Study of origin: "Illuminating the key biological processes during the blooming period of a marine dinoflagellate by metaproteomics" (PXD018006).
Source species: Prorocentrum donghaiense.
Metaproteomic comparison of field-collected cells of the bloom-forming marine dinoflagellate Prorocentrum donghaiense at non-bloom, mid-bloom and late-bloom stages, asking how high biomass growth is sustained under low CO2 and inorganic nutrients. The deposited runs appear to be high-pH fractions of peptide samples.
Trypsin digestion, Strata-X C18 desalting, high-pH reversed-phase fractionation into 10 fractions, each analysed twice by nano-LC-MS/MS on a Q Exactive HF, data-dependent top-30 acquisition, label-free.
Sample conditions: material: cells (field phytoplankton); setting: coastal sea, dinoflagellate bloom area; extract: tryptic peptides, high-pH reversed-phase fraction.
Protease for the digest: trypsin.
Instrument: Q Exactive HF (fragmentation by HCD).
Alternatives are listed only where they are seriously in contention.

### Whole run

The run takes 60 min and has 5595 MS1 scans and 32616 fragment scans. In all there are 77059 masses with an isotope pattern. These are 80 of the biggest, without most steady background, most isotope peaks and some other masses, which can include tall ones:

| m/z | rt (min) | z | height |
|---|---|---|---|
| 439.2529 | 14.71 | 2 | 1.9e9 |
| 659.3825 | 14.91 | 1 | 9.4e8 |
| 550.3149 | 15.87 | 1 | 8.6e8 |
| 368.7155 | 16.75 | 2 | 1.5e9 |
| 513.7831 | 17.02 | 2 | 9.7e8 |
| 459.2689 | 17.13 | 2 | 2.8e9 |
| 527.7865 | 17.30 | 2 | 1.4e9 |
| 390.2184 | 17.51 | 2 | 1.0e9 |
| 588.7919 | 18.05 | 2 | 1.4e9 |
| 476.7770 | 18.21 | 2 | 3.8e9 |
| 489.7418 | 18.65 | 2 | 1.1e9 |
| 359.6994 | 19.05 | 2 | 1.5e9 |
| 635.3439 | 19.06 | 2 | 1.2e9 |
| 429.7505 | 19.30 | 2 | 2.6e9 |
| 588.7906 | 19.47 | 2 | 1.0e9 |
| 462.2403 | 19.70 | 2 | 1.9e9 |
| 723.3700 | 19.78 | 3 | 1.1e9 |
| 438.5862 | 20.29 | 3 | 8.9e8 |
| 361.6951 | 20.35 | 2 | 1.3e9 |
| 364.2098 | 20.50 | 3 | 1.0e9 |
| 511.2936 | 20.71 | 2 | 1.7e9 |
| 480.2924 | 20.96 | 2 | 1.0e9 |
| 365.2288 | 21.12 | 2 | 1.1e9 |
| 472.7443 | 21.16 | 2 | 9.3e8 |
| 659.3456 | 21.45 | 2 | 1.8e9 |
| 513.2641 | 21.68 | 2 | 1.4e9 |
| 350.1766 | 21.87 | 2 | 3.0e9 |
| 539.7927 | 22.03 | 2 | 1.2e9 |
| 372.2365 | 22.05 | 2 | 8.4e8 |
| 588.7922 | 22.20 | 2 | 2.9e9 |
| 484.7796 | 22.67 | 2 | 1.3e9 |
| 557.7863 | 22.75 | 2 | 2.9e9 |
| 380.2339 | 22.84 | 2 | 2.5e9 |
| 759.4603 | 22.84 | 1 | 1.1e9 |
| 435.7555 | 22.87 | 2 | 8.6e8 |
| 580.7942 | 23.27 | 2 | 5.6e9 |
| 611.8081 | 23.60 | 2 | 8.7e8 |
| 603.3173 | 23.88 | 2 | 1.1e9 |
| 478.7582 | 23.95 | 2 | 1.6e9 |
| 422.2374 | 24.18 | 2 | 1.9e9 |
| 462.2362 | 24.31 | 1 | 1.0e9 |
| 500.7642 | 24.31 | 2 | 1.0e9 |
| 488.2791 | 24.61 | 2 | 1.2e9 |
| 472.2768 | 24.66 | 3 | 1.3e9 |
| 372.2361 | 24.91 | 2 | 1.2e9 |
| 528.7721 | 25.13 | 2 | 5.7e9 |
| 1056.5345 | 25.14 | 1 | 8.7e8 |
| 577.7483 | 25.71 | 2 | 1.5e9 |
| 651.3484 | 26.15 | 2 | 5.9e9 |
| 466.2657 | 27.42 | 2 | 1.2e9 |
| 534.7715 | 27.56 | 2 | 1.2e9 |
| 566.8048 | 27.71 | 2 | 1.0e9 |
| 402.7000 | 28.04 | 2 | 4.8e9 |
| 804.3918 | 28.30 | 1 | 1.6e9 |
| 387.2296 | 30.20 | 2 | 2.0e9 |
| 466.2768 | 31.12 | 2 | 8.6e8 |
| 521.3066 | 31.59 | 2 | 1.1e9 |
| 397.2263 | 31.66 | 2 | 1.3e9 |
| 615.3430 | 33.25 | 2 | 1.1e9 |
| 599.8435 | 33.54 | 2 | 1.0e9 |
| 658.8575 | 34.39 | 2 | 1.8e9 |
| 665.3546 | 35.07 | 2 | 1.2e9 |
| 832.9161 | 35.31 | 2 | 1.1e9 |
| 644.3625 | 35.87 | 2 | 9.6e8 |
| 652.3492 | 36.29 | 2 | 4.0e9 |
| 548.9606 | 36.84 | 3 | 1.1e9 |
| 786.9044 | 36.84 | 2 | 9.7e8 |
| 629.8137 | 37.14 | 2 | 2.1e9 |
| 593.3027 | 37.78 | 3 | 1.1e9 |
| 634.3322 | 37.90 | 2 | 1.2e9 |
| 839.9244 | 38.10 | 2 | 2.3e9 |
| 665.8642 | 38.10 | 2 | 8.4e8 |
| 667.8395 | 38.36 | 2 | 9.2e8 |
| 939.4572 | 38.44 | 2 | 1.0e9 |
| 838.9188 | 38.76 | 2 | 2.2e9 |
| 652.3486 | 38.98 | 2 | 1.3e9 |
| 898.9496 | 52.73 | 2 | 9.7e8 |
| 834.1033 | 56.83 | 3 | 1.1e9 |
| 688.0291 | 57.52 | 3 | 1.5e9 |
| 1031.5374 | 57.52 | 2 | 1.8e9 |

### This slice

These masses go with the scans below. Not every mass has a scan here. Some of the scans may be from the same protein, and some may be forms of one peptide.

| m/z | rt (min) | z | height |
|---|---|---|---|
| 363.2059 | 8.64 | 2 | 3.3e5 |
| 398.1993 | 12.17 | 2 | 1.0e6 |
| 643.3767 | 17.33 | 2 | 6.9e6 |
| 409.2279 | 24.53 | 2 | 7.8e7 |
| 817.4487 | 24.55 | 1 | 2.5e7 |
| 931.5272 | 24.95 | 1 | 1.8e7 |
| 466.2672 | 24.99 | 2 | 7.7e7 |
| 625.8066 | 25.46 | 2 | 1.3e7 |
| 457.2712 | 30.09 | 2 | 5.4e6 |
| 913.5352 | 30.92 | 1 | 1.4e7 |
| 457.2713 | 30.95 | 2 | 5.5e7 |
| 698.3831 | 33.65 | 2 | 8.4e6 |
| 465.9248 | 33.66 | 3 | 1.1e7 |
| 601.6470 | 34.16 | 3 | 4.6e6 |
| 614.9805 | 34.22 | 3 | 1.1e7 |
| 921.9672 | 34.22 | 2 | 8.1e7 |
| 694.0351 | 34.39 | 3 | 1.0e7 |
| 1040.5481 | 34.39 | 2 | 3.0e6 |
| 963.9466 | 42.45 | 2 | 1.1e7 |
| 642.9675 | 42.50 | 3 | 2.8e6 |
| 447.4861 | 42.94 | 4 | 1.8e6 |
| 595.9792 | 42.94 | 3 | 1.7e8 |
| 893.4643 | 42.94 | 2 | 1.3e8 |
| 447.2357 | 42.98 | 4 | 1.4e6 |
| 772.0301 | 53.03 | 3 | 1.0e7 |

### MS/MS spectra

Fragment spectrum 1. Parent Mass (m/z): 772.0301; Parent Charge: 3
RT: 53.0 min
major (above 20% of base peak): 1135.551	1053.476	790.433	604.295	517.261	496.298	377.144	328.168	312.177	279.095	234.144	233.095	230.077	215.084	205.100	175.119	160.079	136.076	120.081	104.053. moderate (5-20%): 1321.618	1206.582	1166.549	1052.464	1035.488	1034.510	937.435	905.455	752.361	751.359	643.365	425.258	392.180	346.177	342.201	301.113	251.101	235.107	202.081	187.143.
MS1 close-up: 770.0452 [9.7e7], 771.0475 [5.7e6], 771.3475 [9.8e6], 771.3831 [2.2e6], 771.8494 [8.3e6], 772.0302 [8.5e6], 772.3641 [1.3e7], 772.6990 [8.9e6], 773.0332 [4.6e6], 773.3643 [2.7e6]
Proposed peptide: MTLLDYAGQDATEDFFALHR
Est. probability: 99%
Protein: Cytochrome b5 heme-binding domain-containing protein (PCOR1329_LOCUS47346, A0ABN9UE81, Prorocentrum cordatum)
Matched peaks: 104.053 = immonium M; 120.081 = immonium F; 136.076 = immonium Y; 175.119 = y1; 205.100 = a2; 215.084 = b2-H2O; 233.095 = b2; 235.107 = int(YA); 251.101 = int(DY-CO); 279.095 = int(DY); 301.113 = int(GQD); 312.177 = y2; 328.168 = b3-H2O; 342.201 = int(LLD); 346.177 = b3; 392.180 = int(LDY); 425.258 = y3; 496.298 = y4; 643.365 = y5; 790.433 = y6; 905.455 = y7; 1034.510 = y8; 1135.551 = y9; 1206.582 = y10; 1321.618 = y11

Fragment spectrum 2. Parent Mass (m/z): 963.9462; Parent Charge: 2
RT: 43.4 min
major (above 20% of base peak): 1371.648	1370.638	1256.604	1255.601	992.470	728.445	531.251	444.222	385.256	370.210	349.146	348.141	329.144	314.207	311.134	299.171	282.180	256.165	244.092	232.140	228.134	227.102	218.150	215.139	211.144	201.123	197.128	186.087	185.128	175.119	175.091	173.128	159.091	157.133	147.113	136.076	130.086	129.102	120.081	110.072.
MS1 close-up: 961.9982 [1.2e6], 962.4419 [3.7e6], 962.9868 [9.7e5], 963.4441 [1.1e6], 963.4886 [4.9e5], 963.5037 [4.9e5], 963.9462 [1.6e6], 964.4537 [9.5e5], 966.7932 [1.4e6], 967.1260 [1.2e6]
Proposed peptide: (+42.01)-AGTGAGYDLSVNTFSPDGR
Est. probability: 90%
Protein: Proteasome subunit alpha type (PCOR1329_LOCUS64048, A0ABN9W500, Prorocentrum cordatum)
Matched peaks: 120.081 = immonium F; 136.076 = immonium Y; 175.119 = y1; 186.087 = int(GAG); 232.140 = y2; 311.134 = b4-H2O; 329.144 = b4; 444.222 = y4; 531.251 = y5; 992.470 = y9

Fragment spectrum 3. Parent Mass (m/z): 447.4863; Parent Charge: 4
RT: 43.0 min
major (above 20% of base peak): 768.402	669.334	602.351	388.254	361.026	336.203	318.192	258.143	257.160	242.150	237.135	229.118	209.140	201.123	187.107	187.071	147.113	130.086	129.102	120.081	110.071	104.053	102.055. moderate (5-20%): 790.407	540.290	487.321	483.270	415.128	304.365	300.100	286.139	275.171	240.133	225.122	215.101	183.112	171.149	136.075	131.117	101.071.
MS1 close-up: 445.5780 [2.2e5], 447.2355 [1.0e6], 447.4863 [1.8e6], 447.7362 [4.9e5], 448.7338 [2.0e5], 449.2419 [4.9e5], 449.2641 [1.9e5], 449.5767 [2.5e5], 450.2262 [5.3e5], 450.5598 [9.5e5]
Proposed peptide: HVVFGEVVEGMDVLQK at M+1
Est. probability: 99%
Protein: peptidylprolyl isomerase (PCOR1329_LOCUS544, A0ABN9P7V2, Prorocentrum cordatum)
Matched peaks: 101.071 = immonium Q; 102.055 = immonium E; 104.053 = immonium M; 110.071 = immonium H; 120.081 = immonium F; 129.102 = y1-H2O; 130.086 = y1-NH3; 147.113 = y1; 187.071 = int(GE); 187.107 = int(DV-CO); 201.123 = int(EV-CO); 209.140 = a2; 215.101 = int(DV); 229.118 = int(EV); 237.135 = b2; 242.150 = int(LQ); 257.160 = y2-H2O; 258.143 = y2-NH3; 275.171 = y2; 286.139 = int(GEV); 318.192 = b3-H2O; 336.203 = b3; 388.254 = y3; 483.270 = b4; 487.321 = y4; 540.290 = b5; 602.351 = y5; 669.334 = b6; 768.402 = b7; 790.407 = y7

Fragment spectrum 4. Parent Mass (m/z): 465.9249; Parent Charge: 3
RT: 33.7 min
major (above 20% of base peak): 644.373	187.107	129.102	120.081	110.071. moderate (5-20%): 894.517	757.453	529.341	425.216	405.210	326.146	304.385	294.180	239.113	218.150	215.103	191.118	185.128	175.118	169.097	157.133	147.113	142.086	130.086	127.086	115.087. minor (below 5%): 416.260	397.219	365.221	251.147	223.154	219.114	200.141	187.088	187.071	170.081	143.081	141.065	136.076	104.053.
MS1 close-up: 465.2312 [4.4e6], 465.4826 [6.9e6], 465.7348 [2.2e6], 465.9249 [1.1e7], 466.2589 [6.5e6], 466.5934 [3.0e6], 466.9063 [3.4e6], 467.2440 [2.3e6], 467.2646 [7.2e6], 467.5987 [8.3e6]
Proposed peptide: DVVSTHIDILQR
Est. probability: 99%
Protein: Uncharacterized protein (PCOR1329_LOCUS83076, A0ABN9Y757, Prorocentrum cordatum)
Matched peaks: 110.071 = immonium H; 175.118 = y1; 187.107 = a2; 215.103 = b2; 223.154 = int(HI-CO); 239.113 = int(TH); 251.147 = int(HI); 326.146 = int(STH); 416.260 = y3; 425.216 = b8-H2O²⁺; 529.341 = y4; 644.373 = y5; 757.453 = y6; 894.517 = y7

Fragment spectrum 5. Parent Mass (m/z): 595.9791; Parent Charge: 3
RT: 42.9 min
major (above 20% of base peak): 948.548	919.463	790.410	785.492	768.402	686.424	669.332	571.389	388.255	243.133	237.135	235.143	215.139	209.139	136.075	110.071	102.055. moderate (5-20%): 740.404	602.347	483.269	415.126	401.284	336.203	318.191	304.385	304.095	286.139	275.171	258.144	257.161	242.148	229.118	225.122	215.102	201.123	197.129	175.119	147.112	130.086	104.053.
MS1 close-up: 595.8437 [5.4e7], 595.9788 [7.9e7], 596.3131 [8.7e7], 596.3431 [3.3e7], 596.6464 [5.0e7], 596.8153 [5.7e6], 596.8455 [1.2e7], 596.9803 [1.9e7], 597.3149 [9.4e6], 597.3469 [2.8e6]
Proposed peptide: HVVFGEVVEGMDVLQK
Est. probability: 99%
Protein: peptidylprolyl isomerase (PCOR1329_LOCUS544, A0ABN9P7V2, Prorocentrum cordatum)
Matched peaks: 102.055 = immonium E; 104.053 = immonium M; 110.071 = immonium H; 130.086 = y1-NH3; 147.112 = y1; 209.139 = a2; 237.135 = b2; 257.161 = y2-H2O; 258.144 = y2-NH3; 275.171 = y2; 286.139 = int(GEV); 304.095 = int(GMD); 318.191 = b3-H2O; 336.203 = b3; 388.255 = y3; 483.269 = b4; 602.347 = y5; 669.332 = b6; 740.404 = a7; 768.402 = b7; 790.410 = y7

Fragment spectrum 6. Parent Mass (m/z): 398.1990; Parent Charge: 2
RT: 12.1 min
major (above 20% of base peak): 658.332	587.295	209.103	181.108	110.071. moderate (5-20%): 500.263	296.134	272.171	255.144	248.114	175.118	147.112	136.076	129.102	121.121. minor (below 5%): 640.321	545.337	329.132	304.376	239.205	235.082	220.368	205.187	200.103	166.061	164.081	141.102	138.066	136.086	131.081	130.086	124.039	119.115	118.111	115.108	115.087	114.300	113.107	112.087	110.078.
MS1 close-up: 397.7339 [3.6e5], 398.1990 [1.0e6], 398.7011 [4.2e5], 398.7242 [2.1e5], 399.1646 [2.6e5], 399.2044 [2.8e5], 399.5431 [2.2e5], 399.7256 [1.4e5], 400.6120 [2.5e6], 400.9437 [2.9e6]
Proposed peptide: HASPMPR
Est. probability: 98%
Protein: NAD-dependent epimerase/dehydratase domain-containing protein (PCOR1329_LOCUS20846, A0ABN9RHW3, Prorocentrum cordatum)
Matched peaks: 110.071 = immonium H; 112.087 = immonium R-NH3; 175.118 = y1; 181.108 = a2; 209.103 = b2; 255.144 = y2-NH3; 272.171 = y2; 296.134 = b3; 500.263 = y4; 587.295 = y5; 640.321 = y6-H2O; 658.332 = y6

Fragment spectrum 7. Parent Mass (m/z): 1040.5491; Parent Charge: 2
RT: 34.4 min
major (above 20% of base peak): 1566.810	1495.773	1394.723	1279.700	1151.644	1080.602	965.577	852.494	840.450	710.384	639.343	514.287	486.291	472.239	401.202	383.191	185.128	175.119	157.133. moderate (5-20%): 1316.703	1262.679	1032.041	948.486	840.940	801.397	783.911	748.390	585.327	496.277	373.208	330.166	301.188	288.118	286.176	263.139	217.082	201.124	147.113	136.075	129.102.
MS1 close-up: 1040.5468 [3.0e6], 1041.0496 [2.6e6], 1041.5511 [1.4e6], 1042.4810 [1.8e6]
Proposed peptide: LASEIATDQADLK(+14.02)ASTYIR
Est. probability: 90%
Protein: Uncharacterized protein (PCOR1329_LOCUS29299, A0ABN9SFB0, Prorocentrum cordatum)
Matched peaks: 136.075 = immonium Y; 157.133 = a2; 175.119 = y1; 185.128 = b2; 217.082 = int(SE); 286.176 = int(IAT); 288.118 = int(ASE); 301.188 = int(K(+14.02)AS); 330.166 = int(SEI); 373.208 = a4; 383.191 = b4-H2O; 401.202 = b4; 486.291 = a5; 496.277 = b5-H2O; 514.287 = b5; 585.327 = b6; 639.343 = y5; 710.384 = y6; 748.390 = y13²⁺; 783.911 = y14²⁺; 801.397 = b8; 840.450 = y15²⁺; 852.494 = y7; 948.486 = y17²⁺; 965.577 = y8; 1032.041 = precursor-NH3²⁺; 1080.602 = y9; 1151.644 = y10; 1262.679 = y11-NH3; 1279.700 = y11; 1394.723 = y12; 1495.773 = y13; 1566.810 = y14

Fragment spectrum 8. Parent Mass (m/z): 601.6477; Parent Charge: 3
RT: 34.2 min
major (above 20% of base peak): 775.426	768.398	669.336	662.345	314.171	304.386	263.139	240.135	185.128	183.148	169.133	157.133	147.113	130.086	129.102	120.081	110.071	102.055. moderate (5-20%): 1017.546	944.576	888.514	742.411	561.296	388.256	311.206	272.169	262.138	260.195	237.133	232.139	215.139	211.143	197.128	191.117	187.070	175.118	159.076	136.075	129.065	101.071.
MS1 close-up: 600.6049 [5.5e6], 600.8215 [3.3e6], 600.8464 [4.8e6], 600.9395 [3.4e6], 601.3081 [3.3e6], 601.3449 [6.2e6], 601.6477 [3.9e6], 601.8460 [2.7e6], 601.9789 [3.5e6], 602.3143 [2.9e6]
Proposed peptide: HVVFGEVVEGM(+15.99)DVLQK at M+1
Est. probability: 60%
Protein: peptidylprolyl isomerase (PCOR1329_LOCUS544, A0ABN9P7V2, Prorocentrum cordatum), if the peptide is right
Matched peaks: 101.071 = immonium Q; 102.055 = immonium E; 110.071 = immonium H; 120.081 = immonium F; 129.102 = y1-H2O; 130.086 = y1-NH3; 147.113 = y1; 237.133 = b2; 388.256 = y3; 669.336 = b6; 742.411 = y7-CH4SO; 768.398 = b7

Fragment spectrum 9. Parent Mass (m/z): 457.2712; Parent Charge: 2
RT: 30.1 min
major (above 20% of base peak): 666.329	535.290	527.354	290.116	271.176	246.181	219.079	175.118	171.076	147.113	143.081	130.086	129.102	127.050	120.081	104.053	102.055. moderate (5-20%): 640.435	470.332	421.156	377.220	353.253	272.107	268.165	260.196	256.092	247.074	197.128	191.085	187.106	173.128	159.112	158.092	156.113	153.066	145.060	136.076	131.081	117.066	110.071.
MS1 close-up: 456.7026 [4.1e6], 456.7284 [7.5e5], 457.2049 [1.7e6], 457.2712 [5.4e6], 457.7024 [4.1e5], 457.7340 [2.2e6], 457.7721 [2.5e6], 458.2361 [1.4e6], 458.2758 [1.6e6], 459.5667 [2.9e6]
Proposed peptide: GSELGPLLK
Est. probability: 99%
Protein: Dienelactone hydrolase domain-containing protein (PCOR1329_LOCUS12258, A0ABN9QKR5, Prorocentrum cordatum)
Matched peaks: 102.055 = immonium E; 117.066 = a2; 127.050 = b2-H2O; 129.102 = y1-H2O; 130.086 = y1-NH3; 145.060 = b2; 147.113 = y1; 256.092 = b3-H2O; 260.196 = y2; 268.165 = int(LGP); 470.332 = y4; 527.354 = y5; 640.435 = y6

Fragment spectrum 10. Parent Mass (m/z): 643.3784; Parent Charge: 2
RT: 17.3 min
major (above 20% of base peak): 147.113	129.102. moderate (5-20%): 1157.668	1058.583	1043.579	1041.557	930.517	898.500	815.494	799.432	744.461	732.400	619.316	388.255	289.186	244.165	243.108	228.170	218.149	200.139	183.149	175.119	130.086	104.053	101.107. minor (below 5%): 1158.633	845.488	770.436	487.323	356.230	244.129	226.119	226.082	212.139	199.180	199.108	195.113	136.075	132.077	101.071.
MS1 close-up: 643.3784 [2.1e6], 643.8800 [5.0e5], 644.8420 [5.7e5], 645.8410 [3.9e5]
Proposed peptide: KVQDAGTVVVAAK
Est. probability: 99%
Protein: malate dehydrogenase (PCOR1329_LOCUS30195, A0ABN9SJY1, Prorocentrum cordatum)
Matched peaks: 101.071 = immonium Q; 101.107 = a1; 129.102 = y1-H2O; 130.086 = y1-NH3; 147.113 = y1; 200.139 = y2-H2O; 218.149 = y2; 228.170 = b2; 289.186 = y3; 356.230 = b3; 388.255 = y4; 487.323 = y5; 744.461 = y8; 799.432 = b8; 815.494 = y9; 898.500 = b9; 930.517 = y10; 1041.557 = y11-NH3; 1058.583 = y11

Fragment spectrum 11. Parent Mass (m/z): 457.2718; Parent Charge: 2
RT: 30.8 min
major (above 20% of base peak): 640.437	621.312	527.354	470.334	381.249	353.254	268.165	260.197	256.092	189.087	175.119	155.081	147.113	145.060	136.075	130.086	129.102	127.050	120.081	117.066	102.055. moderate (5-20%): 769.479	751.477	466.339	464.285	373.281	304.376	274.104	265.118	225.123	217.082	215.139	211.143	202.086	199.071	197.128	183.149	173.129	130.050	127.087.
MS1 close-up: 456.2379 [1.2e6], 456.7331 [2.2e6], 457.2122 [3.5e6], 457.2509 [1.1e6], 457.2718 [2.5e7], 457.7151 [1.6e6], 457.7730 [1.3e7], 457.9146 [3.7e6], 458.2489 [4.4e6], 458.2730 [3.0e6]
Same precursor as scan 9. Recurring here: scan 9's b2, y1, y2, y4, y5 and y6.
Proposed peptide: GSELGPLLK
Est. probability: 99%
Protein: Dienelactone hydrolase domain-containing protein (PCOR1329_LOCUS12258, A0ABN9QKR5, Prorocentrum cordatum)
Matched peaks: 102.055 = immonium E; 117.066 = a2; 127.050 = b2-H2O; 127.087 = int(GP-CO); 129.102 = y1-H2O; 130.086 = y1-NH3; 145.060 = b2; 147.113 = y1; 155.081 = int(GP); 183.149 = int(PL-CO); 189.087 = int(SE-CO); 199.071 = int(SE-H2O); 211.143 = int(PL); 217.082 = int(SE); 256.092 = b3-H2O; 260.197 = y2; 268.165 = int(LGP); 274.104 = b3; 373.281 = y3; 381.249 = int(LGPL); 470.334 = y4; 527.354 = y5; 640.437 = y6; 751.477 = y7-H2O; 769.479 = y7

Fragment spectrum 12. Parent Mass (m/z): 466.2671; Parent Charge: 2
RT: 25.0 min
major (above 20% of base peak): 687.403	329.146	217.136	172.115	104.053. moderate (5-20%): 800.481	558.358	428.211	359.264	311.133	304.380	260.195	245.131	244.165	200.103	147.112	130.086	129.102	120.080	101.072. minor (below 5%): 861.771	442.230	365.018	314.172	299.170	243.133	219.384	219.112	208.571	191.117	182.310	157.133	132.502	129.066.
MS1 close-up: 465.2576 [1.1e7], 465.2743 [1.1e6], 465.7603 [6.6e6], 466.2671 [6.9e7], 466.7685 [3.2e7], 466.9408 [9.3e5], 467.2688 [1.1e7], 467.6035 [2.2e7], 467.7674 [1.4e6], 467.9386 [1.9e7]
Proposed peptide: MLEAQVLK
Est. probability: 99%
Protein: K Homology domain-containing protein (PCOR1329_LOCUS75178, A0ABN9XB99, Prorocentrum cordatum)
Matched peaks: 101.072 = immonium Q; 104.053 = immonium M; 129.102 = y1-H2O; 130.086 = y1-NH3; 147.112 = y1; 200.103 = int(AQ); 217.136 = a2; 243.133 = int(LE); 244.165 = y4²⁺; 245.131 = b2; 260.195 = y2; 299.170 = int(AQV); 311.133 = int(EAQ-H2O); 314.172 = int(LEA); 329.146 = int(EAQ); 359.264 = y3; 428.211 = int(EAQV); 442.230 = int(LEAQ); 558.358 = y5; 687.403 = y6; 800.481 = y7

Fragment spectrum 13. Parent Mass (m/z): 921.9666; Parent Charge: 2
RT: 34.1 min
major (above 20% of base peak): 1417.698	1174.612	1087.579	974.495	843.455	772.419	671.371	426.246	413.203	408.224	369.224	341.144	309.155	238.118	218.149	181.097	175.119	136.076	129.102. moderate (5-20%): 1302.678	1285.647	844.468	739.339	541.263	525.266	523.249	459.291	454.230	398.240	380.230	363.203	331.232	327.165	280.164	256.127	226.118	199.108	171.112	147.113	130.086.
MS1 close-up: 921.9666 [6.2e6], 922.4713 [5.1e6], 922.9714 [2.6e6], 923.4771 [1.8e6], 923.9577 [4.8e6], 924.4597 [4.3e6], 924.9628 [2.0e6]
Proposed peptide: AGPTVDQSLMATPDQIAK
Est. probability: 99%
Protein: K Homology domain-containing protein (PCOR1329_LOCUS75178, A0ABN9XB99, Prorocentrum cordatum)
Matched peaks: 129.102 = y1-H2O; 130.086 = y1-NH3; 147.113 = y1; 171.112 = int(PT-CO); 181.097 = int(PT-H2O); 199.108 = int(PT); 218.149 = y2; 226.118 = b3; 238.118 = int(GPT-H2O); 256.127 = int(GPT); 309.155 = b4-H2O; 327.165 = b4; 331.232 = y3; 341.144 = int(PDQ); 408.224 = b5-H2O; 413.203 = int(PTVD); 454.230 = int(PDQI); 459.291 = y4; 523.249 = b6-H2O; 525.266 = int(PDQIA); 541.263 = b6; 671.371 = y6; 772.419 = y7; 843.455 = y8; 974.495 = y9; 1087.579 = y10; 1174.612 = y11; 1285.647 = y12-NH3; 1302.678 = y12; 1417.698 = y13

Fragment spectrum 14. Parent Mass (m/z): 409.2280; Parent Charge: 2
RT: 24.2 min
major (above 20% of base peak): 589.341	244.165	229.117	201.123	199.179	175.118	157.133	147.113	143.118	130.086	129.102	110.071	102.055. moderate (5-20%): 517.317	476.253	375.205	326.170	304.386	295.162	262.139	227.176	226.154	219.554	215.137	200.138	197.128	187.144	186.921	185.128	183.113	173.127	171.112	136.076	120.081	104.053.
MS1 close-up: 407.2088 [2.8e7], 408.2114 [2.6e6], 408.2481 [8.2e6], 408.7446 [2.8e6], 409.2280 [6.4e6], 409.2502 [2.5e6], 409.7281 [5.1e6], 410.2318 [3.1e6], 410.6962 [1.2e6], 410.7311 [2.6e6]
Proposed peptide: VEITMPK
Est. probability: 90%
Protein: K Homology domain-containing protein (PCOR1329_LOCUS75178, A0ABN9XB99, Prorocentrum cordatum)
Matched peaks: 102.055 = immonium E; 104.053 = immonium M; 129.102 = y1-H2O; 130.086 = y1-NH3; 147.113 = y1; 187.144 = int(IT-CO); 197.128 = int(IT-H2O); 201.123 = a2; 215.137 = int(IT); 226.154 = y2-H2O; 229.117 = b2; 244.165 = y2; 375.205 = y3; 476.253 = y4; 589.341 = y5

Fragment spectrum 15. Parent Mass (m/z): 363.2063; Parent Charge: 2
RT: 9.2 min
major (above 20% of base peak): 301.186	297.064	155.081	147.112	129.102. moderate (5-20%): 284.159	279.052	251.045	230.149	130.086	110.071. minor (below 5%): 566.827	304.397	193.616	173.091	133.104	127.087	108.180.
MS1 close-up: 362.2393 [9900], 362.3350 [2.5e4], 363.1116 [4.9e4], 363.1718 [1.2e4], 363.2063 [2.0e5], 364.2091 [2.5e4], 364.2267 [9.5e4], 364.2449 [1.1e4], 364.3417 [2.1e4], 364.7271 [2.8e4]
Proposed peptide: none found

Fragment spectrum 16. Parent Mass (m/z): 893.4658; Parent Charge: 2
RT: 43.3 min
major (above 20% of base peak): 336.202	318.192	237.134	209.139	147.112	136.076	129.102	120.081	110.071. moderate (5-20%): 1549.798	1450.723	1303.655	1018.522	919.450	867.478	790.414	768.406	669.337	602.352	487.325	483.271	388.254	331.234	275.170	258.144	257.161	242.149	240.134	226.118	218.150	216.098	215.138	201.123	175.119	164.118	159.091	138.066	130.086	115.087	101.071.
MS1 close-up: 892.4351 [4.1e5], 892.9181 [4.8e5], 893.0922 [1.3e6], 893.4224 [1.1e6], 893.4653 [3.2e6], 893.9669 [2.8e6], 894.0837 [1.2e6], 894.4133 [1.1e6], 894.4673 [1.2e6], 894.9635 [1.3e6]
Same neutral mass as scan 5, at another charge and at about the same time. Recurring here: scan 5's b4, b6, b7, y1, y2, y3, y5 and y7.
Proposed peptide: HVVFGEVVEGMDVLQK
Est. probability: 99%
Protein: peptidylprolyl isomerase (PCOR1329_LOCUS544, A0ABN9P7V2, Prorocentrum cordatum)
Matched peaks: 101.071 = immonium Q; 110.071 = immonium H; 120.081 = immonium F; 129.102 = y1-H2O; 130.086 = y1-NH3; 147.112 = y1; 209.139 = a2; 237.134 = b2; 242.149 = int(LQ); 257.161 = y2-H2O; 258.144 = y2-NH3; 275.170 = y2; 318.192 = b3-H2O; 336.202 = b3; 388.254 = y3; 483.271 = b4; 487.325 = y4; 602.352 = y5; 669.337 = b6; 768.406 = b7; 790.414 = y7; 867.478 = b8; 919.450 = y8; 1018.522 = y9; 1303.655 = y12; 1450.723 = y13; 1549.798 = y14

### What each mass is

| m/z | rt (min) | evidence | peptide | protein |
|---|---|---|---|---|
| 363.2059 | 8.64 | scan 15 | unknown | - |
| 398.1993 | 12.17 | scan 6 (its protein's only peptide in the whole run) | HASPMPR | NAD-dependent epimerase/dehydratase domain-containing protein (A0ABN9RHW3) (rests on one peptide) |
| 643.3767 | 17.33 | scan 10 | KVQDAGTVVVAAK | malate dehydrogenase (A0ABN9SJY1) |
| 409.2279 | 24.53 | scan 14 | VEITMPK | K Homology domain-containing protein (A0ABN9XB99) |
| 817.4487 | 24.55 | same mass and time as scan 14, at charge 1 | VEITMPK | K Homology domain-containing protein (A0ABN9XB99) |
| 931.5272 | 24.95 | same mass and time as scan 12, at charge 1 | MLEAQVLK | K Homology domain-containing protein (A0ABN9XB99) |
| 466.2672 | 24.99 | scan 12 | MLEAQVLK | K Homology domain-containing protein (A0ABN9XB99) |
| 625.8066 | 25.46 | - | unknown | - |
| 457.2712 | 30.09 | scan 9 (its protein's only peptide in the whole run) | GSELGPLLK | Dienelactone hydrolase domain-containing protein (A0ABN9QKR5) (rests on one peptide) |
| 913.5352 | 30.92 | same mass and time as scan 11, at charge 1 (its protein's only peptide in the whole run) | GSELGPLLK | Dienelactone hydrolase domain-containing protein (A0ABN9QKR5) (rests on one peptide) |
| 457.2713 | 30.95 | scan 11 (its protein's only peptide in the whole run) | GSELGPLLK | Dienelactone hydrolase domain-containing protein (A0ABN9QKR5) (rests on one peptide) |
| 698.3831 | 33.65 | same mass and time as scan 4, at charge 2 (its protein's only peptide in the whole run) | DVVSTHIDILQR | Uncharacterized protein (A0ABN9Y757) (rests on one peptide) |
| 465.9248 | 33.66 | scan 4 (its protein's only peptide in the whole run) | DVVSTHIDILQR | Uncharacterized protein (A0ABN9Y757) (rests on one peptide) |
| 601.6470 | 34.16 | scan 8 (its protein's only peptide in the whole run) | HVVFGEVVEGM(+15.99)DVLQK at M+1 (uncertain) | peptidylprolyl isomerase (A0ABN9P7V2), if the peptide is right (rests on one peptide) |
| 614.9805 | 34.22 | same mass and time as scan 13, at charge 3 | AGPTVDQSLMATPDQIAK | K Homology domain-containing protein (A0ABN9XB99) |
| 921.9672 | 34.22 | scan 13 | AGPTVDQSLMATPDQIAK | K Homology domain-containing protein (A0ABN9XB99) |
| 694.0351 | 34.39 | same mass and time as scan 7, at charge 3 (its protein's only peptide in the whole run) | LASEIATDQADLK(+14.02)ASTYIR | Uncharacterized protein (A0ABN9SFB0) (rests on one peptide) |
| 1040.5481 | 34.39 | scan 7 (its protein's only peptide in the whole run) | LASEIATDQADLK(+14.02)ASTYIR | Uncharacterized protein (A0ABN9SFB0) (rests on one peptide) |
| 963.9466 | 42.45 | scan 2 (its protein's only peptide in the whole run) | (+42.01)-AGTGAGYDLSVNTFSPDGR | Proteasome subunit alpha type (A0ABN9W500) (rests on one peptide) |
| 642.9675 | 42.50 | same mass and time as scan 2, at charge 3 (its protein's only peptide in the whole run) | (+42.01)-AGTGAGYDLSVNTFSPDGR | Proteasome subunit alpha type (A0ABN9W500) (rests on one peptide) |
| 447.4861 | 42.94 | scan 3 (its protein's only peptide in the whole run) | HVVFGEVVEGMDVLQK at M+1 | peptidylprolyl isomerase (A0ABN9P7V2) (rests on one peptide) |
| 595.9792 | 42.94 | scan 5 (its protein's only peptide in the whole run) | HVVFGEVVEGMDVLQK | peptidylprolyl isomerase (A0ABN9P7V2) (rests on one peptide) |
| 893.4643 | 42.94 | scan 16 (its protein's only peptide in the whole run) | HVVFGEVVEGMDVLQK | peptidylprolyl isomerase (A0ABN9P7V2) (rests on one peptide) |
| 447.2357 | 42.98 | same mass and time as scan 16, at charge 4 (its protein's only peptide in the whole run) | HVVFGEVVEGMDVLQK | peptidylprolyl isomerase (A0ABN9P7V2) (rests on one peptide) |
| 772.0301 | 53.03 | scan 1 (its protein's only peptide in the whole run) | MTLLDYAGQDATEDFFALHR | Cytochrome b5 heme-binding domain-containing protein (A0ABN9UE81) (rests on one peptide) |

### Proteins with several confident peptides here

- Scans 12, 13 and 14: 3 peptides of K Homology domain-containing protein (PCOR1329_LOCUS75178, A0ABN9XB99, Prorocentrum cordatum). These scans cover residues 116-123, 148-165 and 289-295 of its 431 residues.